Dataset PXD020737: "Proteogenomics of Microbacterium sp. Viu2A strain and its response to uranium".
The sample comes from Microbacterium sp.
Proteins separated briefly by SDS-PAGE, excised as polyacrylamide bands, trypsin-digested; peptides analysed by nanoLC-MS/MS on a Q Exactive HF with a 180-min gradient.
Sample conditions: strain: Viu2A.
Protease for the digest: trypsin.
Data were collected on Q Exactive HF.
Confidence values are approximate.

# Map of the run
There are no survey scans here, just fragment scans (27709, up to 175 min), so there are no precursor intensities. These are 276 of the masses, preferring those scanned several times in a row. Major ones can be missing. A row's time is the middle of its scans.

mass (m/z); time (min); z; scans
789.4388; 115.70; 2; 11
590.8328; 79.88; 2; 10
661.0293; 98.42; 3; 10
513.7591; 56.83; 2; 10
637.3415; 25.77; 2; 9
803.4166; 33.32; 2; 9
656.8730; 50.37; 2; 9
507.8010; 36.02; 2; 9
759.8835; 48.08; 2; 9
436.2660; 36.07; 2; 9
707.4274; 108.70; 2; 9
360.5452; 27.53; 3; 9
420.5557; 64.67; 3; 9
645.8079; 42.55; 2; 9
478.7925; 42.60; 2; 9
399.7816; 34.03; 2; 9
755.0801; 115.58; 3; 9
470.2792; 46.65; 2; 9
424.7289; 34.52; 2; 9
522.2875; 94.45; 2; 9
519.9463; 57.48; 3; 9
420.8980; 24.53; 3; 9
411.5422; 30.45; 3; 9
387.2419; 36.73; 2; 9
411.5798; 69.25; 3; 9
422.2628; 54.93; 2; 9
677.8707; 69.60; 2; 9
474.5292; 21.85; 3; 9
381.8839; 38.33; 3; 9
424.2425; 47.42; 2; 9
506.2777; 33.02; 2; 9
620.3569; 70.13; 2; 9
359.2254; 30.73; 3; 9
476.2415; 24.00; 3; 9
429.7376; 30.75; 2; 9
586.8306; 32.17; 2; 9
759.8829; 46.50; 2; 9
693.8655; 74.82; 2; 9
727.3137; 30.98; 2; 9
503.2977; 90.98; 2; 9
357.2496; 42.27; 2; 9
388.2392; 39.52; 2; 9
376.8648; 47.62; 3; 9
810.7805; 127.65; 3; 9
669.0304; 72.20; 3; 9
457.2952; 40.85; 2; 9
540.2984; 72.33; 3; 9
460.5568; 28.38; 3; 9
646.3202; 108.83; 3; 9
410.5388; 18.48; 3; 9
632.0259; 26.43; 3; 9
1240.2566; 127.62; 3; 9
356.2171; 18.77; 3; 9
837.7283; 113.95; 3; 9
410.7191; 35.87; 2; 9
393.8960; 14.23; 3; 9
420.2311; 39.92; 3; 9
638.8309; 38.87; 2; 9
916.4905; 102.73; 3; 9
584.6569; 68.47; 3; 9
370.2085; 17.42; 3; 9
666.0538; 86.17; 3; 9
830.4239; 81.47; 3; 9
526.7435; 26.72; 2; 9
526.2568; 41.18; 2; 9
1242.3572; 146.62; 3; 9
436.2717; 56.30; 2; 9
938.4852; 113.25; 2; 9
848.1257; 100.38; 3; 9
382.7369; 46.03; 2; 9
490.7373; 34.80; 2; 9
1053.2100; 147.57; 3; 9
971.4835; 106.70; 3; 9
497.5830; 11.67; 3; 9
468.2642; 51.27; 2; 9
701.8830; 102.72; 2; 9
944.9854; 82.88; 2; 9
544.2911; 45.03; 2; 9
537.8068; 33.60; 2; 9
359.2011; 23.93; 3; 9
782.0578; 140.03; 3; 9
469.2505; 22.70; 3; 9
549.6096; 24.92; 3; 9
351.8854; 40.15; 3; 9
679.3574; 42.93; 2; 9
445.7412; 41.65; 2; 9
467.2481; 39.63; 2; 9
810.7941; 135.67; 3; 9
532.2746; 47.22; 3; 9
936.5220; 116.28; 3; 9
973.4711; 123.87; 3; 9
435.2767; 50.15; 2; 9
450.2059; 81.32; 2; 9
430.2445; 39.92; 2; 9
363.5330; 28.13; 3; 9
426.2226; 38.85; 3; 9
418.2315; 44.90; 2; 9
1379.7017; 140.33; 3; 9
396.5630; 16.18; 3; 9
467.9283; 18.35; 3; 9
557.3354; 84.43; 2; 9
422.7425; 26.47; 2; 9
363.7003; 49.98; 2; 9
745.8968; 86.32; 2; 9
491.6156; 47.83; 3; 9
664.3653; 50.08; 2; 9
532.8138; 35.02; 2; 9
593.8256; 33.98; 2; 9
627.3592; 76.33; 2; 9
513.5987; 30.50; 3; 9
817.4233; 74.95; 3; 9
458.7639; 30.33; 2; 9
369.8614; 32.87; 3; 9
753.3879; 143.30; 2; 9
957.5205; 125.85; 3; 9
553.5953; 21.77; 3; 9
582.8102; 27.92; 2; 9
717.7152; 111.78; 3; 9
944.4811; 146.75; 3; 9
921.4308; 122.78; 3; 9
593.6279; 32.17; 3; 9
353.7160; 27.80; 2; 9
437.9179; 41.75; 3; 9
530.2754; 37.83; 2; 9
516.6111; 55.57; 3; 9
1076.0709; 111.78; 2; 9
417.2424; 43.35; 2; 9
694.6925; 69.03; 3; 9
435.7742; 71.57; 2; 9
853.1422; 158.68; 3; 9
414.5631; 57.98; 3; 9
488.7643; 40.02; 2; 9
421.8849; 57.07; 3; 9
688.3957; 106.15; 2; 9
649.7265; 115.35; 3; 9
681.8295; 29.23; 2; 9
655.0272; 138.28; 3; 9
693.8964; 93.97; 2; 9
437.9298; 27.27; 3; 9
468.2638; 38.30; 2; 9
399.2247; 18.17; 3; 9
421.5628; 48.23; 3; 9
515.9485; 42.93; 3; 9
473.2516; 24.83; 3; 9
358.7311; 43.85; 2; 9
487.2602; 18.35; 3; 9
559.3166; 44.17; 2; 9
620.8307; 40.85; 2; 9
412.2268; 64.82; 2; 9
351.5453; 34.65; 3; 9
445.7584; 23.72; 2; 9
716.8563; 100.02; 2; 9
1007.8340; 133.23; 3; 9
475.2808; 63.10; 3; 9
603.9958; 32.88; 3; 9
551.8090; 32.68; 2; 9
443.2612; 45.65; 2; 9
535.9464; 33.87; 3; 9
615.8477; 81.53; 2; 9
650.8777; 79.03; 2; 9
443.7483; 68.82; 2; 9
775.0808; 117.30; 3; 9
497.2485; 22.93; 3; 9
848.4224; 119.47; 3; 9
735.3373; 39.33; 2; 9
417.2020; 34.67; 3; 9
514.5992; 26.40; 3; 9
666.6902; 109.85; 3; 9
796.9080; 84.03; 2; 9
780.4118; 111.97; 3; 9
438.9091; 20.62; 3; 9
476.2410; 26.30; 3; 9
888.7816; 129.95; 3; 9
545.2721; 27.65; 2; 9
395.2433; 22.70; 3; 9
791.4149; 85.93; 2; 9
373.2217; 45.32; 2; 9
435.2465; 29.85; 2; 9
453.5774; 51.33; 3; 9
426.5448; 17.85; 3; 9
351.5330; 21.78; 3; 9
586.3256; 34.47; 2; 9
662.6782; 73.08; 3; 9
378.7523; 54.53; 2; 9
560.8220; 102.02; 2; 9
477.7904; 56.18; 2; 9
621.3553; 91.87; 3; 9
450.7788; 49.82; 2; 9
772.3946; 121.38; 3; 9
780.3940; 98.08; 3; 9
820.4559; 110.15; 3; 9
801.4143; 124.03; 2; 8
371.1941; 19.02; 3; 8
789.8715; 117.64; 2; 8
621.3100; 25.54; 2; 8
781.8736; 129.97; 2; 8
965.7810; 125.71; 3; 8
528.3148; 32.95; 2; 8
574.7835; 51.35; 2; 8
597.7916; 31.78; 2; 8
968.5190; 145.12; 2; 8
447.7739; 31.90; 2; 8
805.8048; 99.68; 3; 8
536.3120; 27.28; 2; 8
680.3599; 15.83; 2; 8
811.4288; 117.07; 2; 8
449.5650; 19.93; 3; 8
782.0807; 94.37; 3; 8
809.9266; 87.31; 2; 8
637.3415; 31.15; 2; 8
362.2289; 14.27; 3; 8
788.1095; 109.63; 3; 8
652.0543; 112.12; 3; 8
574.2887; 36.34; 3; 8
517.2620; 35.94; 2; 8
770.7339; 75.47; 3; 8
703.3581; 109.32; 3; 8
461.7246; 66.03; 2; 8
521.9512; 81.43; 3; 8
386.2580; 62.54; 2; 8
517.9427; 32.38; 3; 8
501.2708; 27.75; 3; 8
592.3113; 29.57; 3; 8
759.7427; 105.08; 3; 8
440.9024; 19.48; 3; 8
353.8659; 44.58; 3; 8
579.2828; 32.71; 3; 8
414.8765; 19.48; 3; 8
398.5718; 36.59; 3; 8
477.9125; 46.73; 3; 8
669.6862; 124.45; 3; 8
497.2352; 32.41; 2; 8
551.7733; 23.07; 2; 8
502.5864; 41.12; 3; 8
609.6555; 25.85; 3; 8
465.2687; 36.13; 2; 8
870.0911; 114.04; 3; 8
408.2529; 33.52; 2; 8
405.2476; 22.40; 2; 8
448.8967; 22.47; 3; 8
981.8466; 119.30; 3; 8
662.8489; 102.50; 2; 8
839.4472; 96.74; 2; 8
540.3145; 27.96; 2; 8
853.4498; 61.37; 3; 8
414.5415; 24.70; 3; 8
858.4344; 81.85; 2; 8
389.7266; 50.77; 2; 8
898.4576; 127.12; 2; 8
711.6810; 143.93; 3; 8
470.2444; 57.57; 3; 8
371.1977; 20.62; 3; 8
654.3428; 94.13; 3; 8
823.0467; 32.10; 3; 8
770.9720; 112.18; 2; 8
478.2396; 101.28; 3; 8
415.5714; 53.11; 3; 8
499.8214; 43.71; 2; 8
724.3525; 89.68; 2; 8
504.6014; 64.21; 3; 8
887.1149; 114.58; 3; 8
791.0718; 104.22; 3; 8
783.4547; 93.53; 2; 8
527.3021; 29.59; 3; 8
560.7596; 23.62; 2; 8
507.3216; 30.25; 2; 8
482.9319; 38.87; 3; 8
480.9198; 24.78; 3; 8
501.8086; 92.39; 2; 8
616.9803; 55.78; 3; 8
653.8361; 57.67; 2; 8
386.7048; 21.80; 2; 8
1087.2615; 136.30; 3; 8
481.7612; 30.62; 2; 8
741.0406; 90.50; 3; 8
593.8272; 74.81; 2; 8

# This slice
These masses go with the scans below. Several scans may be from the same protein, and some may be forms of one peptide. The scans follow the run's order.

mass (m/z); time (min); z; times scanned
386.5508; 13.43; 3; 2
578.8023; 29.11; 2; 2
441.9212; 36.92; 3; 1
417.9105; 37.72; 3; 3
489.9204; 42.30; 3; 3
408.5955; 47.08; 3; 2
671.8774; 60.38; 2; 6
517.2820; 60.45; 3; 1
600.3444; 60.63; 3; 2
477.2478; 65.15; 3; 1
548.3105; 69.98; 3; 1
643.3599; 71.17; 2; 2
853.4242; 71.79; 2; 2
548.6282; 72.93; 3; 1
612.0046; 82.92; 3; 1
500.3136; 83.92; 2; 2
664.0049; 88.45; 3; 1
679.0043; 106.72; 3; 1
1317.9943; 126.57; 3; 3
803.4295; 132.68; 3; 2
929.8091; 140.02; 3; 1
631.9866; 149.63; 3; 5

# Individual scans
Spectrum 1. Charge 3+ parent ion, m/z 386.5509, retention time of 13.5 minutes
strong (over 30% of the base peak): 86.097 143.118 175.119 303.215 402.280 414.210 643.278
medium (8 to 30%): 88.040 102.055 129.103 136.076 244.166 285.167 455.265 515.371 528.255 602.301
Matched peaks: imm(L/I) at 86.097; imm(D) at 88.040; imm(E) at 102.055; y1 at 175.119; b3 at 285.167; y2 at 303.215; y3 at 402.280; b4 at 414.210; y4 at 515.371; b5 at 528.255; b6 at 643.278
Rank 1: RGAENDLVKR
How sure: 99%
Close rivals: nothing close

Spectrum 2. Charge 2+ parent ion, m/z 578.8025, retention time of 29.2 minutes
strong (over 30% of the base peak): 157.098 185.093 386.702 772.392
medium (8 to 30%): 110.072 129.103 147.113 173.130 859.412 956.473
Matched peaks: int. VG-28 at 129.103; int. VG at 157.098; a2 at 173.130; int. SP at 185.093; y7^2 at 386.702; y7 at 772.392; y8 at 859.412; y9 at 956.473
Rank 1: LSPSPDTVGQR
How sure: 90%
Close rivals: nothing close

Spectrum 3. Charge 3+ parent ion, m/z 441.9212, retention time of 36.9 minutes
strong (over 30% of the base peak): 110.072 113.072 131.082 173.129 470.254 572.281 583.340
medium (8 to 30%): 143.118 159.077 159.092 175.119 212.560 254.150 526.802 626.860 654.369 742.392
Matched peaks: imm(H) at 110.072; a2 at 131.082; b2 at 159.077; y1 at 175.119; b3-18 at 254.150; y9^2 at 526.802; y10^2 at 583.340; y11^2 at 626.860
Rank 1: ASLLLRDSVHGR
How sure: 90%
Close rivals: nothing close

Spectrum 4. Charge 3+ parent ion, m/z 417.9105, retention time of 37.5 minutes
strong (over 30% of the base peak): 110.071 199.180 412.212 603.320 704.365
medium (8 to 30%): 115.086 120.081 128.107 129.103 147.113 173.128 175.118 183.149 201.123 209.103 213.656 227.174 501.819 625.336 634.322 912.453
Matched peaks: imm(H) at 110.071; y1 at 175.118; a2 at 199.180; int. AH at 209.103; b2 at 227.174; y9-18^2 at 412.212; y7 at 603.320; y8 at 704.365; y10 at 912.453
Rank 1: ILIAHTGGGSGLR
How sure: 90%
Close rivals: nothing close

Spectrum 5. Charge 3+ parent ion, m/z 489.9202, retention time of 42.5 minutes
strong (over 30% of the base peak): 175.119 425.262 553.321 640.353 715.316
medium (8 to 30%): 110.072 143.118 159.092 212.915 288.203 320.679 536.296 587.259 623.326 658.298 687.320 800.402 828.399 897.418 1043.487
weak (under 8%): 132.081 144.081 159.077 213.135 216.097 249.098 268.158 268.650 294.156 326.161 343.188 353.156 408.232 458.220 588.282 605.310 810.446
Matched peaks: imm(H) at 110.072; imm(W) at 159.092; y1 at 175.119; y3^2 at 213.135; int. SQ at 216.097; y4-17^2 at 268.650; y2 at 288.203; y5^2 at 320.679; b2-17 at 326.161; b2 at 343.188; int. SQH at 353.156; y3-17 at 408.232; y3 at 425.262; b3 at 458.220; y4-17 at 536.296; y4 at 553.321; b4 at 587.259; y5-17 at 623.326; y5 at 640.353; b5 at 658.298; a6 at 687.320; b6 at 715.316; a7 at 800.402; b7 at 828.399; b8-18 at 897.418; b9 at 1043.487
Rank 1: WRDEAGLSQHLR
How sure: 98%
Close rivals: nothing close

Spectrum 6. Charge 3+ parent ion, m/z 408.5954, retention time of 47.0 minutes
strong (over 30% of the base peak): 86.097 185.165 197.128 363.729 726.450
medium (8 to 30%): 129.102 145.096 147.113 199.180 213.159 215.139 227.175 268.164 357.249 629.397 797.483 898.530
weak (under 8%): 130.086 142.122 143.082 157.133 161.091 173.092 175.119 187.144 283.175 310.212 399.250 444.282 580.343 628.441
Matched peaks: imm(L/I) at 86.097; y1-18 at 129.102; y1-17 at 130.086; int. TA-28 at 145.096; y1 at 147.113; int. TA at 173.092; a2 at 185.165; int. LT-28 at 187.144; int. LT-18 at 197.128; int. LL-28 at 199.180; b2 at 213.159; int. LT at 215.139; int. LL at 227.175; int. PGK at 283.175; y3 at 357.249; y7^2 at 363.729; y8^2 at 399.250; y4 at 444.282; int. PGKSPL at 580.343; y6 at 629.397; y7 at 726.450; y8 at 797.483; y9 at 898.530
Rank 1: VLLTAPGKSPLK
How sure: 99%
Close rivals: nothing close

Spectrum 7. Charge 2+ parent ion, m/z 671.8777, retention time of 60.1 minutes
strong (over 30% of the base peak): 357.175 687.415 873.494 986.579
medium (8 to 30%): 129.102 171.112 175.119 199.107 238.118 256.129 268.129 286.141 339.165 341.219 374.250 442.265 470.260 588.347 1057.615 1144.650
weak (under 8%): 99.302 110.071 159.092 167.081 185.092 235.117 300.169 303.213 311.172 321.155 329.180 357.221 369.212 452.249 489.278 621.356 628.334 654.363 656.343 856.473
Matched peaks: imm(W) at 159.092; int. PS-18 at 167.081; a2 at 171.112; y1 at 175.119; int. PS at 185.092; b2 at 199.107; int. PSA-18 at 238.118; int. PSA at 256.129; b3-18 at 268.129; b3 at 286.141; int. IW at 300.169; y2 at 303.213; a4 at 329.180; b4-18 at 339.165; b4 at 357.175; y3-17 at 357.221; int. PSAI at 369.212; y3 at 374.250; a5 at 442.265; b5-18 at 452.249; b5 at 470.260; y4 at 489.278; y5 at 588.347; y11^2 at 621.356; int. PSAIWV at 654.363; b6 at 656.343; y6 at 687.415; y7-17 at 856.473; y7 at 873.494; y8 at 986.579; y9 at 1057.615; y10 at 1144.650
Rank 1: TPSAIWVVDAKR
How sure: 99%
Close rivals: nothing close

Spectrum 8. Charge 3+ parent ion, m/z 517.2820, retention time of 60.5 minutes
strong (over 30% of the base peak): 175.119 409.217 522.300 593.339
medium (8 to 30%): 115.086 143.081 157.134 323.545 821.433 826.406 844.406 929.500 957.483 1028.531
Matched peaks: a2 at 115.086; b2 at 143.081; y1 at 175.119; y3 at 409.217; y4 at 522.300; y5 at 593.339; b8-18 at 826.406; b8 at 844.406; a9 at 929.500; b9 at 957.483; b10 at 1028.531
Rank 1: AAELRDTSLAIYAR
How sure: 90%
Close rivals: nothing close

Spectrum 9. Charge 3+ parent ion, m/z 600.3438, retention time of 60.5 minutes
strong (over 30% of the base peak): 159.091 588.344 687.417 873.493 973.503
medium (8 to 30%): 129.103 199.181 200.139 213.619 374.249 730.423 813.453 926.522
Relative to scan 7, the neutral mass is about 456.27 Da heavier. Shared peaks include that scan's y3, y5, y6 and y7. Shifted by that mass: scan 7's b4 to 813.453 (b8 here), b5 to 926.522 (b9 here).
Matched peaks: imm(W) at 159.091; a2 at 200.139; y3 at 374.249; y5 at 588.344; y6 at 687.417; b8 at 813.453; y7 at 873.493; b9 at 926.522
Rank 1: NLTKTPSAIWVVDAKR
How sure: 90%
Close rivals: nothing close

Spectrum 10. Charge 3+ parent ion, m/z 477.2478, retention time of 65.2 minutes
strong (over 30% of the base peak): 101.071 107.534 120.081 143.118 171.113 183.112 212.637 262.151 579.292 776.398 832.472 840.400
Matched peaks: a1 at 101.071; y2 at 262.151
Rank 1: QLVLDAGADVADSR
How sure: 60%
Close rivals: something unlisted [40%]

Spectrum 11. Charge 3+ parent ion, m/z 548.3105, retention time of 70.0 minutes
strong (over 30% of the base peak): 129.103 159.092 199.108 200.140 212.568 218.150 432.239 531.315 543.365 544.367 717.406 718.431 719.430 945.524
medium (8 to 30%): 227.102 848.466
Compared with scan 9, this peptide measures about 156.10 Da lighter. Shifted by that mass: that scan's y3 to 218.150 (y2 here), y5 to 432.239 (y4 here), y6 to 531.315 (y5 here), y7 to 717.406 (y6 here).
Matched peaks: y1-18 at 129.103; imm(W) at 159.092; int. TP at 199.108; a2 at 200.140; y2 at 218.150; y4 at 432.239; y5 at 531.315; y6 at 717.406
Rank 1: NLTKTPSAIWVVDAK
How sure: 90%
Close rivals: nothing close

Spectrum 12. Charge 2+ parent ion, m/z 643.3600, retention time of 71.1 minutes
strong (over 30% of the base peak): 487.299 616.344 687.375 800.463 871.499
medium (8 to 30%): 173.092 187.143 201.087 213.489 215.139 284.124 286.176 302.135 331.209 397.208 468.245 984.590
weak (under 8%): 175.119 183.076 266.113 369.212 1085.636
Matched peaks: a2 at 173.092; y1 at 175.119; b2-18 at 183.076; int. TL-28 at 187.143; b2 at 201.087; int. TL at 215.139; b3-18 at 284.124; int. ATL at 286.176; b3 at 302.135; y3 at 331.209; b4-18 at 397.208; b5-18 at 468.245; y5 at 487.299; y6 at 616.344; y7 at 687.375; y8 at 800.463; y9 at 871.499; y10 at 984.590; y11 at 1085.636
Rank 1: EATLAIAEGVGVR
How sure: 99%
Close rivals: nothing close

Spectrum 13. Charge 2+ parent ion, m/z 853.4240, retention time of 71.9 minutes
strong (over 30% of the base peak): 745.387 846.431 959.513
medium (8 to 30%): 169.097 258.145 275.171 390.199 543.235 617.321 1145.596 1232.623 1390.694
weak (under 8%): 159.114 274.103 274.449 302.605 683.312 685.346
Matched peaks: a2 at 159.114; b2-18 at 169.097; y2-17 at 258.145; int. SEG at 274.103; y2 at 275.171; y3 at 390.199; b6-18 at 543.235; y5 at 617.321; y7 at 745.387; y8 at 846.431; y9 at 959.513; y10 at 1145.596; y11 at 1232.623; y13 at 1390.694
Rank 1: VSEGTSWITGANIDQK
How sure: 99%
Close rivals: nothing close

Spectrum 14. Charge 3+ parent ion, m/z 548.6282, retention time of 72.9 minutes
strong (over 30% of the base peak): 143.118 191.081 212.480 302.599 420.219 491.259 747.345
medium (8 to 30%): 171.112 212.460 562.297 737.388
Matched peaks: a2 at 143.118; b2 at 171.112; y4 at 420.219; y5 at 491.259; y6 at 562.297; y14^2 at 737.388
Rank 1: AVIERLEEAAAATGSR
How sure: 90%
Close rivals: nothing close

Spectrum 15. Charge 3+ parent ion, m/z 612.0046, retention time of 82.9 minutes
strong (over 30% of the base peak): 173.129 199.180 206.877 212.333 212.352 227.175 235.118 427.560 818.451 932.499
Matched peaks: a2 at 199.180; b2 at 227.175; int. PH at 235.118; y8 at 818.451; y9 at 932.499
Rank 1: IILVNDPHNPTGAIFGR
How sure: 60%
Close rivals: something unlisted [40%]

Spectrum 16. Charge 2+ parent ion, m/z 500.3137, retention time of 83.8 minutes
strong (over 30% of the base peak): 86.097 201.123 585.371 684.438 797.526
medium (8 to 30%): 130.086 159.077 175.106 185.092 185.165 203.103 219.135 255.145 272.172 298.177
Matched peaks: imm(L/I) at 86.097; a2 at 175.106; b2-18 at 185.092; int. SL at 201.123; b2 at 203.103; y2-17 at 255.145; y2 at 272.172; b3-18 at 298.177; y5 at 585.371; y6 at 684.438; y7 at 797.526
Rank 1: TTLVSLIPR
How sure: 99%
Close rivals: nothing close

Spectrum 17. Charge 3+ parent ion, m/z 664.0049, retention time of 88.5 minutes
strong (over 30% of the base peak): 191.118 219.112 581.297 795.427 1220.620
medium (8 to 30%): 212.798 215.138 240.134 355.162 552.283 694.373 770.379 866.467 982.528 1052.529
Matched peaks: a2 at 191.118; int. TL at 215.138; b2 at 219.112; int. PAA at 240.134; int. PAAD at 355.162; int. FEKF at 552.283; y5 at 581.297; y6 at 694.373; b6 at 770.379; y7 at 795.427; y8 at 866.467; y10 at 1052.529; y12 at 1220.620
Rank 1: FAFEKFPAADATLTTTMK
How sure: 90%
Close rivals: nothing close

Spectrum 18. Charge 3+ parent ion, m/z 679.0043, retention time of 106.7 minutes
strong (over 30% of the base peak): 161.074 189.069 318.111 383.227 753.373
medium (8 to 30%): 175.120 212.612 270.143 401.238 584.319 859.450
Matched peaks: a2 at 161.074; y1 at 175.120; b2 at 189.069; b3 at 318.111; y4 at 584.319; y12^2 at 753.373; y14^2 at 859.450
Rank 1: GMEIVYDTASLRDYFVR
How sure: 90%
Close rivals: nothing close

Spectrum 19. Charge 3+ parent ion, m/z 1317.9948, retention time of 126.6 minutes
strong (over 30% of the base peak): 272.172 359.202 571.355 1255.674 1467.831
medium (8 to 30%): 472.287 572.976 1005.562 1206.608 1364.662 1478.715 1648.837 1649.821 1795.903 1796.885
Matched peaks: y2 at 272.172; y3 at 359.202; y4 at 472.287; y5 at 571.355; y11 at 1206.608; b11 at 1255.674; y13 at 1364.662; b13 at 1467.831; y14 at 1478.715; y16 at 1648.837; y17 at 1795.903
Rank 1: AILEERFPDAILVSDEDGSVFGLNSASDGYNVVISPR
How sure: 90%
Close rivals: nothing close

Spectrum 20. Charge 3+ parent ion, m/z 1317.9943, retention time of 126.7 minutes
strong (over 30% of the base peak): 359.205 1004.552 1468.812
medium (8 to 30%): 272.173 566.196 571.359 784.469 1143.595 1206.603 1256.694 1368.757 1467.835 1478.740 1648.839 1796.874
The same precursor as scan 19 and at about the same time. Shared peaks include that scan's b13, y2, y3, y5, y11, y14 and y16.
Matched peaks: y2 at 272.173; y3 at 359.205; y5 at 571.359; y7 at 784.469; y9 at 1004.552; y11 at 1206.603; b12 at 1368.757; b13 at 1467.835; y14 at 1478.740; y16 at 1648.839
Rank 1: AILEERFPDAILVSDEDGSVFGLNSASDGYNVVISPR
How sure: 90%
Close rivals: nothing close

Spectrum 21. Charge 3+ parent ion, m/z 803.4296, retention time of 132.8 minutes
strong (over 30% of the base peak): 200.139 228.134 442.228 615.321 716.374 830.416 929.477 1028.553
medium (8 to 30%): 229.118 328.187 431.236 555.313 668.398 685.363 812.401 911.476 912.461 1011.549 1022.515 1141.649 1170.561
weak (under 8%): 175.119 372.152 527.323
Matched peaks: y1 at 175.119; a2 at 200.139; b2 at 228.134; int. DL at 229.118; int. IVD at 328.187; int. NEGA at 372.152; y5 at 431.236; b4 at 442.228; a5 at 527.323; b5 at 555.313; y7 at 615.321; b6 at 668.398; y14^2 at 685.363; y8 at 716.374; y9-18 at 812.401; y9 at 830.416; b8 at 911.476; y10-17 at 912.461; y10 at 929.477; b10-17 at 1022.515; y11 at 1028.553; y12 at 1141.649
Rank 1: NIVDLINEGAIDIVVNTPSGGAAR
How sure: 99%
Close rivals: nothing close

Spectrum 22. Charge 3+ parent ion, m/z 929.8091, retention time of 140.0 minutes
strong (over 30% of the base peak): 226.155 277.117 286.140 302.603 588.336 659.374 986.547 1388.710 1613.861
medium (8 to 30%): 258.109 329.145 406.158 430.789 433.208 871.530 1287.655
Matched peaks: int. PK at 226.155; int. AGE at 258.109; int. FE at 277.117; b3 at 286.140; int. AAGE at 329.145; int. FEE at 406.158; b4 at 433.208; y6 at 588.336; y7 at 659.374; y9 at 871.530; y10 at 986.547; y12 at 1287.655; y13 at 1388.710; y15 at 1613.861
Rank 1: ADVFEELGLEAPKTWDDIVAAGEAIK
How sure: 90%
Close rivals: nothing close

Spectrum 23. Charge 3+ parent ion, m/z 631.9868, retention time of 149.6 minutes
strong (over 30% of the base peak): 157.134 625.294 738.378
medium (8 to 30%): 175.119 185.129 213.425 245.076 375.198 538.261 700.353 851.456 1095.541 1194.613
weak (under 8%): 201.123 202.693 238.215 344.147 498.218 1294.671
Matched peaks: a2 at 157.134; y1 at 175.119; b2 at 185.129; int. LS at 201.123; int. DE at 245.076; int. DEV at 344.147; y3 at 375.198; y4 at 538.261; y5 at 625.294; b7 at 700.353; y6 at 738.378; y7 at 851.456; y9 at 1095.541; y10 at 1194.613
Rank 1: AITADEVVEDLLSYAER
How sure: 99%
Close rivals: nothing close

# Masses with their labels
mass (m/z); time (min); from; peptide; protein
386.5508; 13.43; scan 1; RGAENDLVKR; Glyceraldehyde-3-phosphate dehydrogenase (A0AAD3ZZN4)
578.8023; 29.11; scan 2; LSPSPDTVGQR; mfd
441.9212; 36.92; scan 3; ASLLLRDSVHGR; Glyceraldehyde-3-phosphate dehydrogenase (A0AAD3ZZN4)
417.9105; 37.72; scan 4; ILIAHTGGGSGLR; Glyceraldehyde-3-phosphate dehydrogenase (A0AAD3ZZN4)
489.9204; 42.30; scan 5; WRDEAGLSQHLR; Glyceraldehyde-3-phosphate dehydrogenase (A0AAD3ZZN4)
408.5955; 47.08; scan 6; VLLTAPGKSPLK; Glyceraldehyde-3-phosphate dehydrogenase (A0AAD3ZZN4)
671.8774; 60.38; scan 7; TPSAIWVVDAKR; rpsB
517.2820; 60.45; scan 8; AAELRDTSLAIYAR; purC
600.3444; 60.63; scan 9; NLTKTPSAIWVVDAKR; rpsB
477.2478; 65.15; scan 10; QLVLDAGADVADSR (uncertain); carB, if the peptide is right
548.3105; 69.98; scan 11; NLTKTPSAIWVVDAK; rpsB
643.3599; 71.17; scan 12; EATLAIAEGVGVR; carB
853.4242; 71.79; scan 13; VSEGTSWITGANIDQK; proS
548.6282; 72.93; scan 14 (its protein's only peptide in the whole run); AVIERLEEAAAATGSR; Riboflavin biosynthesis protein (A0AAD3X4G4) (rests on one peptide)
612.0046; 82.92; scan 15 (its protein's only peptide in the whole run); IILVNDPHNPTGAIFGR (uncertain); Aminotransferase (A0A4Y4B7R7), if the peptide is right (rests on one peptide)
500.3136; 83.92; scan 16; TTLVSLIPR; ABC transporter ATP-binding protein (A0AAJ5VAH2)
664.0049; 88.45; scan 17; FAFEKFPAADATLTTTMK; carB
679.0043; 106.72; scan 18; GMEIVYDTASLRDYFVR; carB
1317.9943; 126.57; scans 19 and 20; AILEERFPDAILVSDEDGSVFGLNSASDGYNVVISPR; Amidinotransferase (A0A4Y4BAQ2)
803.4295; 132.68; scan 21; NIVDLINEGAIDIVVNTPSGGAAR; carB
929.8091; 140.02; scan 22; ADVFEELGLEAPKTWDDIVAAGEAIK; Sugar ABC transporter substrate-binding protein (A0AAD3ZYE5)
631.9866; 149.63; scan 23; AITADEVVEDLLSYAER; Adenylosuccinate synthase (A0ACD4B5X1)

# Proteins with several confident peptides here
- Scans 1, 3, 4, 5 and 6: 5 peptides of Glyceraldehyde-3-phosphate dehydrogenase (F6W70_04825, A0AAD3ZZN4, Microbacterium maritypicum). These scans cover residues 141-153, 161-182, 233-244 and 251-262 of its 482 residues.
- Scans 7, 9 and 11: 3 peptides of 30S ribosomal protein S2 (rpsB, A0ACD4B1K3, Microbacterium maritypicum). These scans cover residues 154-169 of its 316 residues.
- Scans 12, 17, 18 and 21: 4 peptides of Carbamoyl phosphate synthase large chain (carB, A0AAJ5VEA5, Microbacterium maritypicum). These scans cover residues 361-378, 721-737, 811-823 and 1018-1041 of its 1095 residues. Scan 10 may belong here too.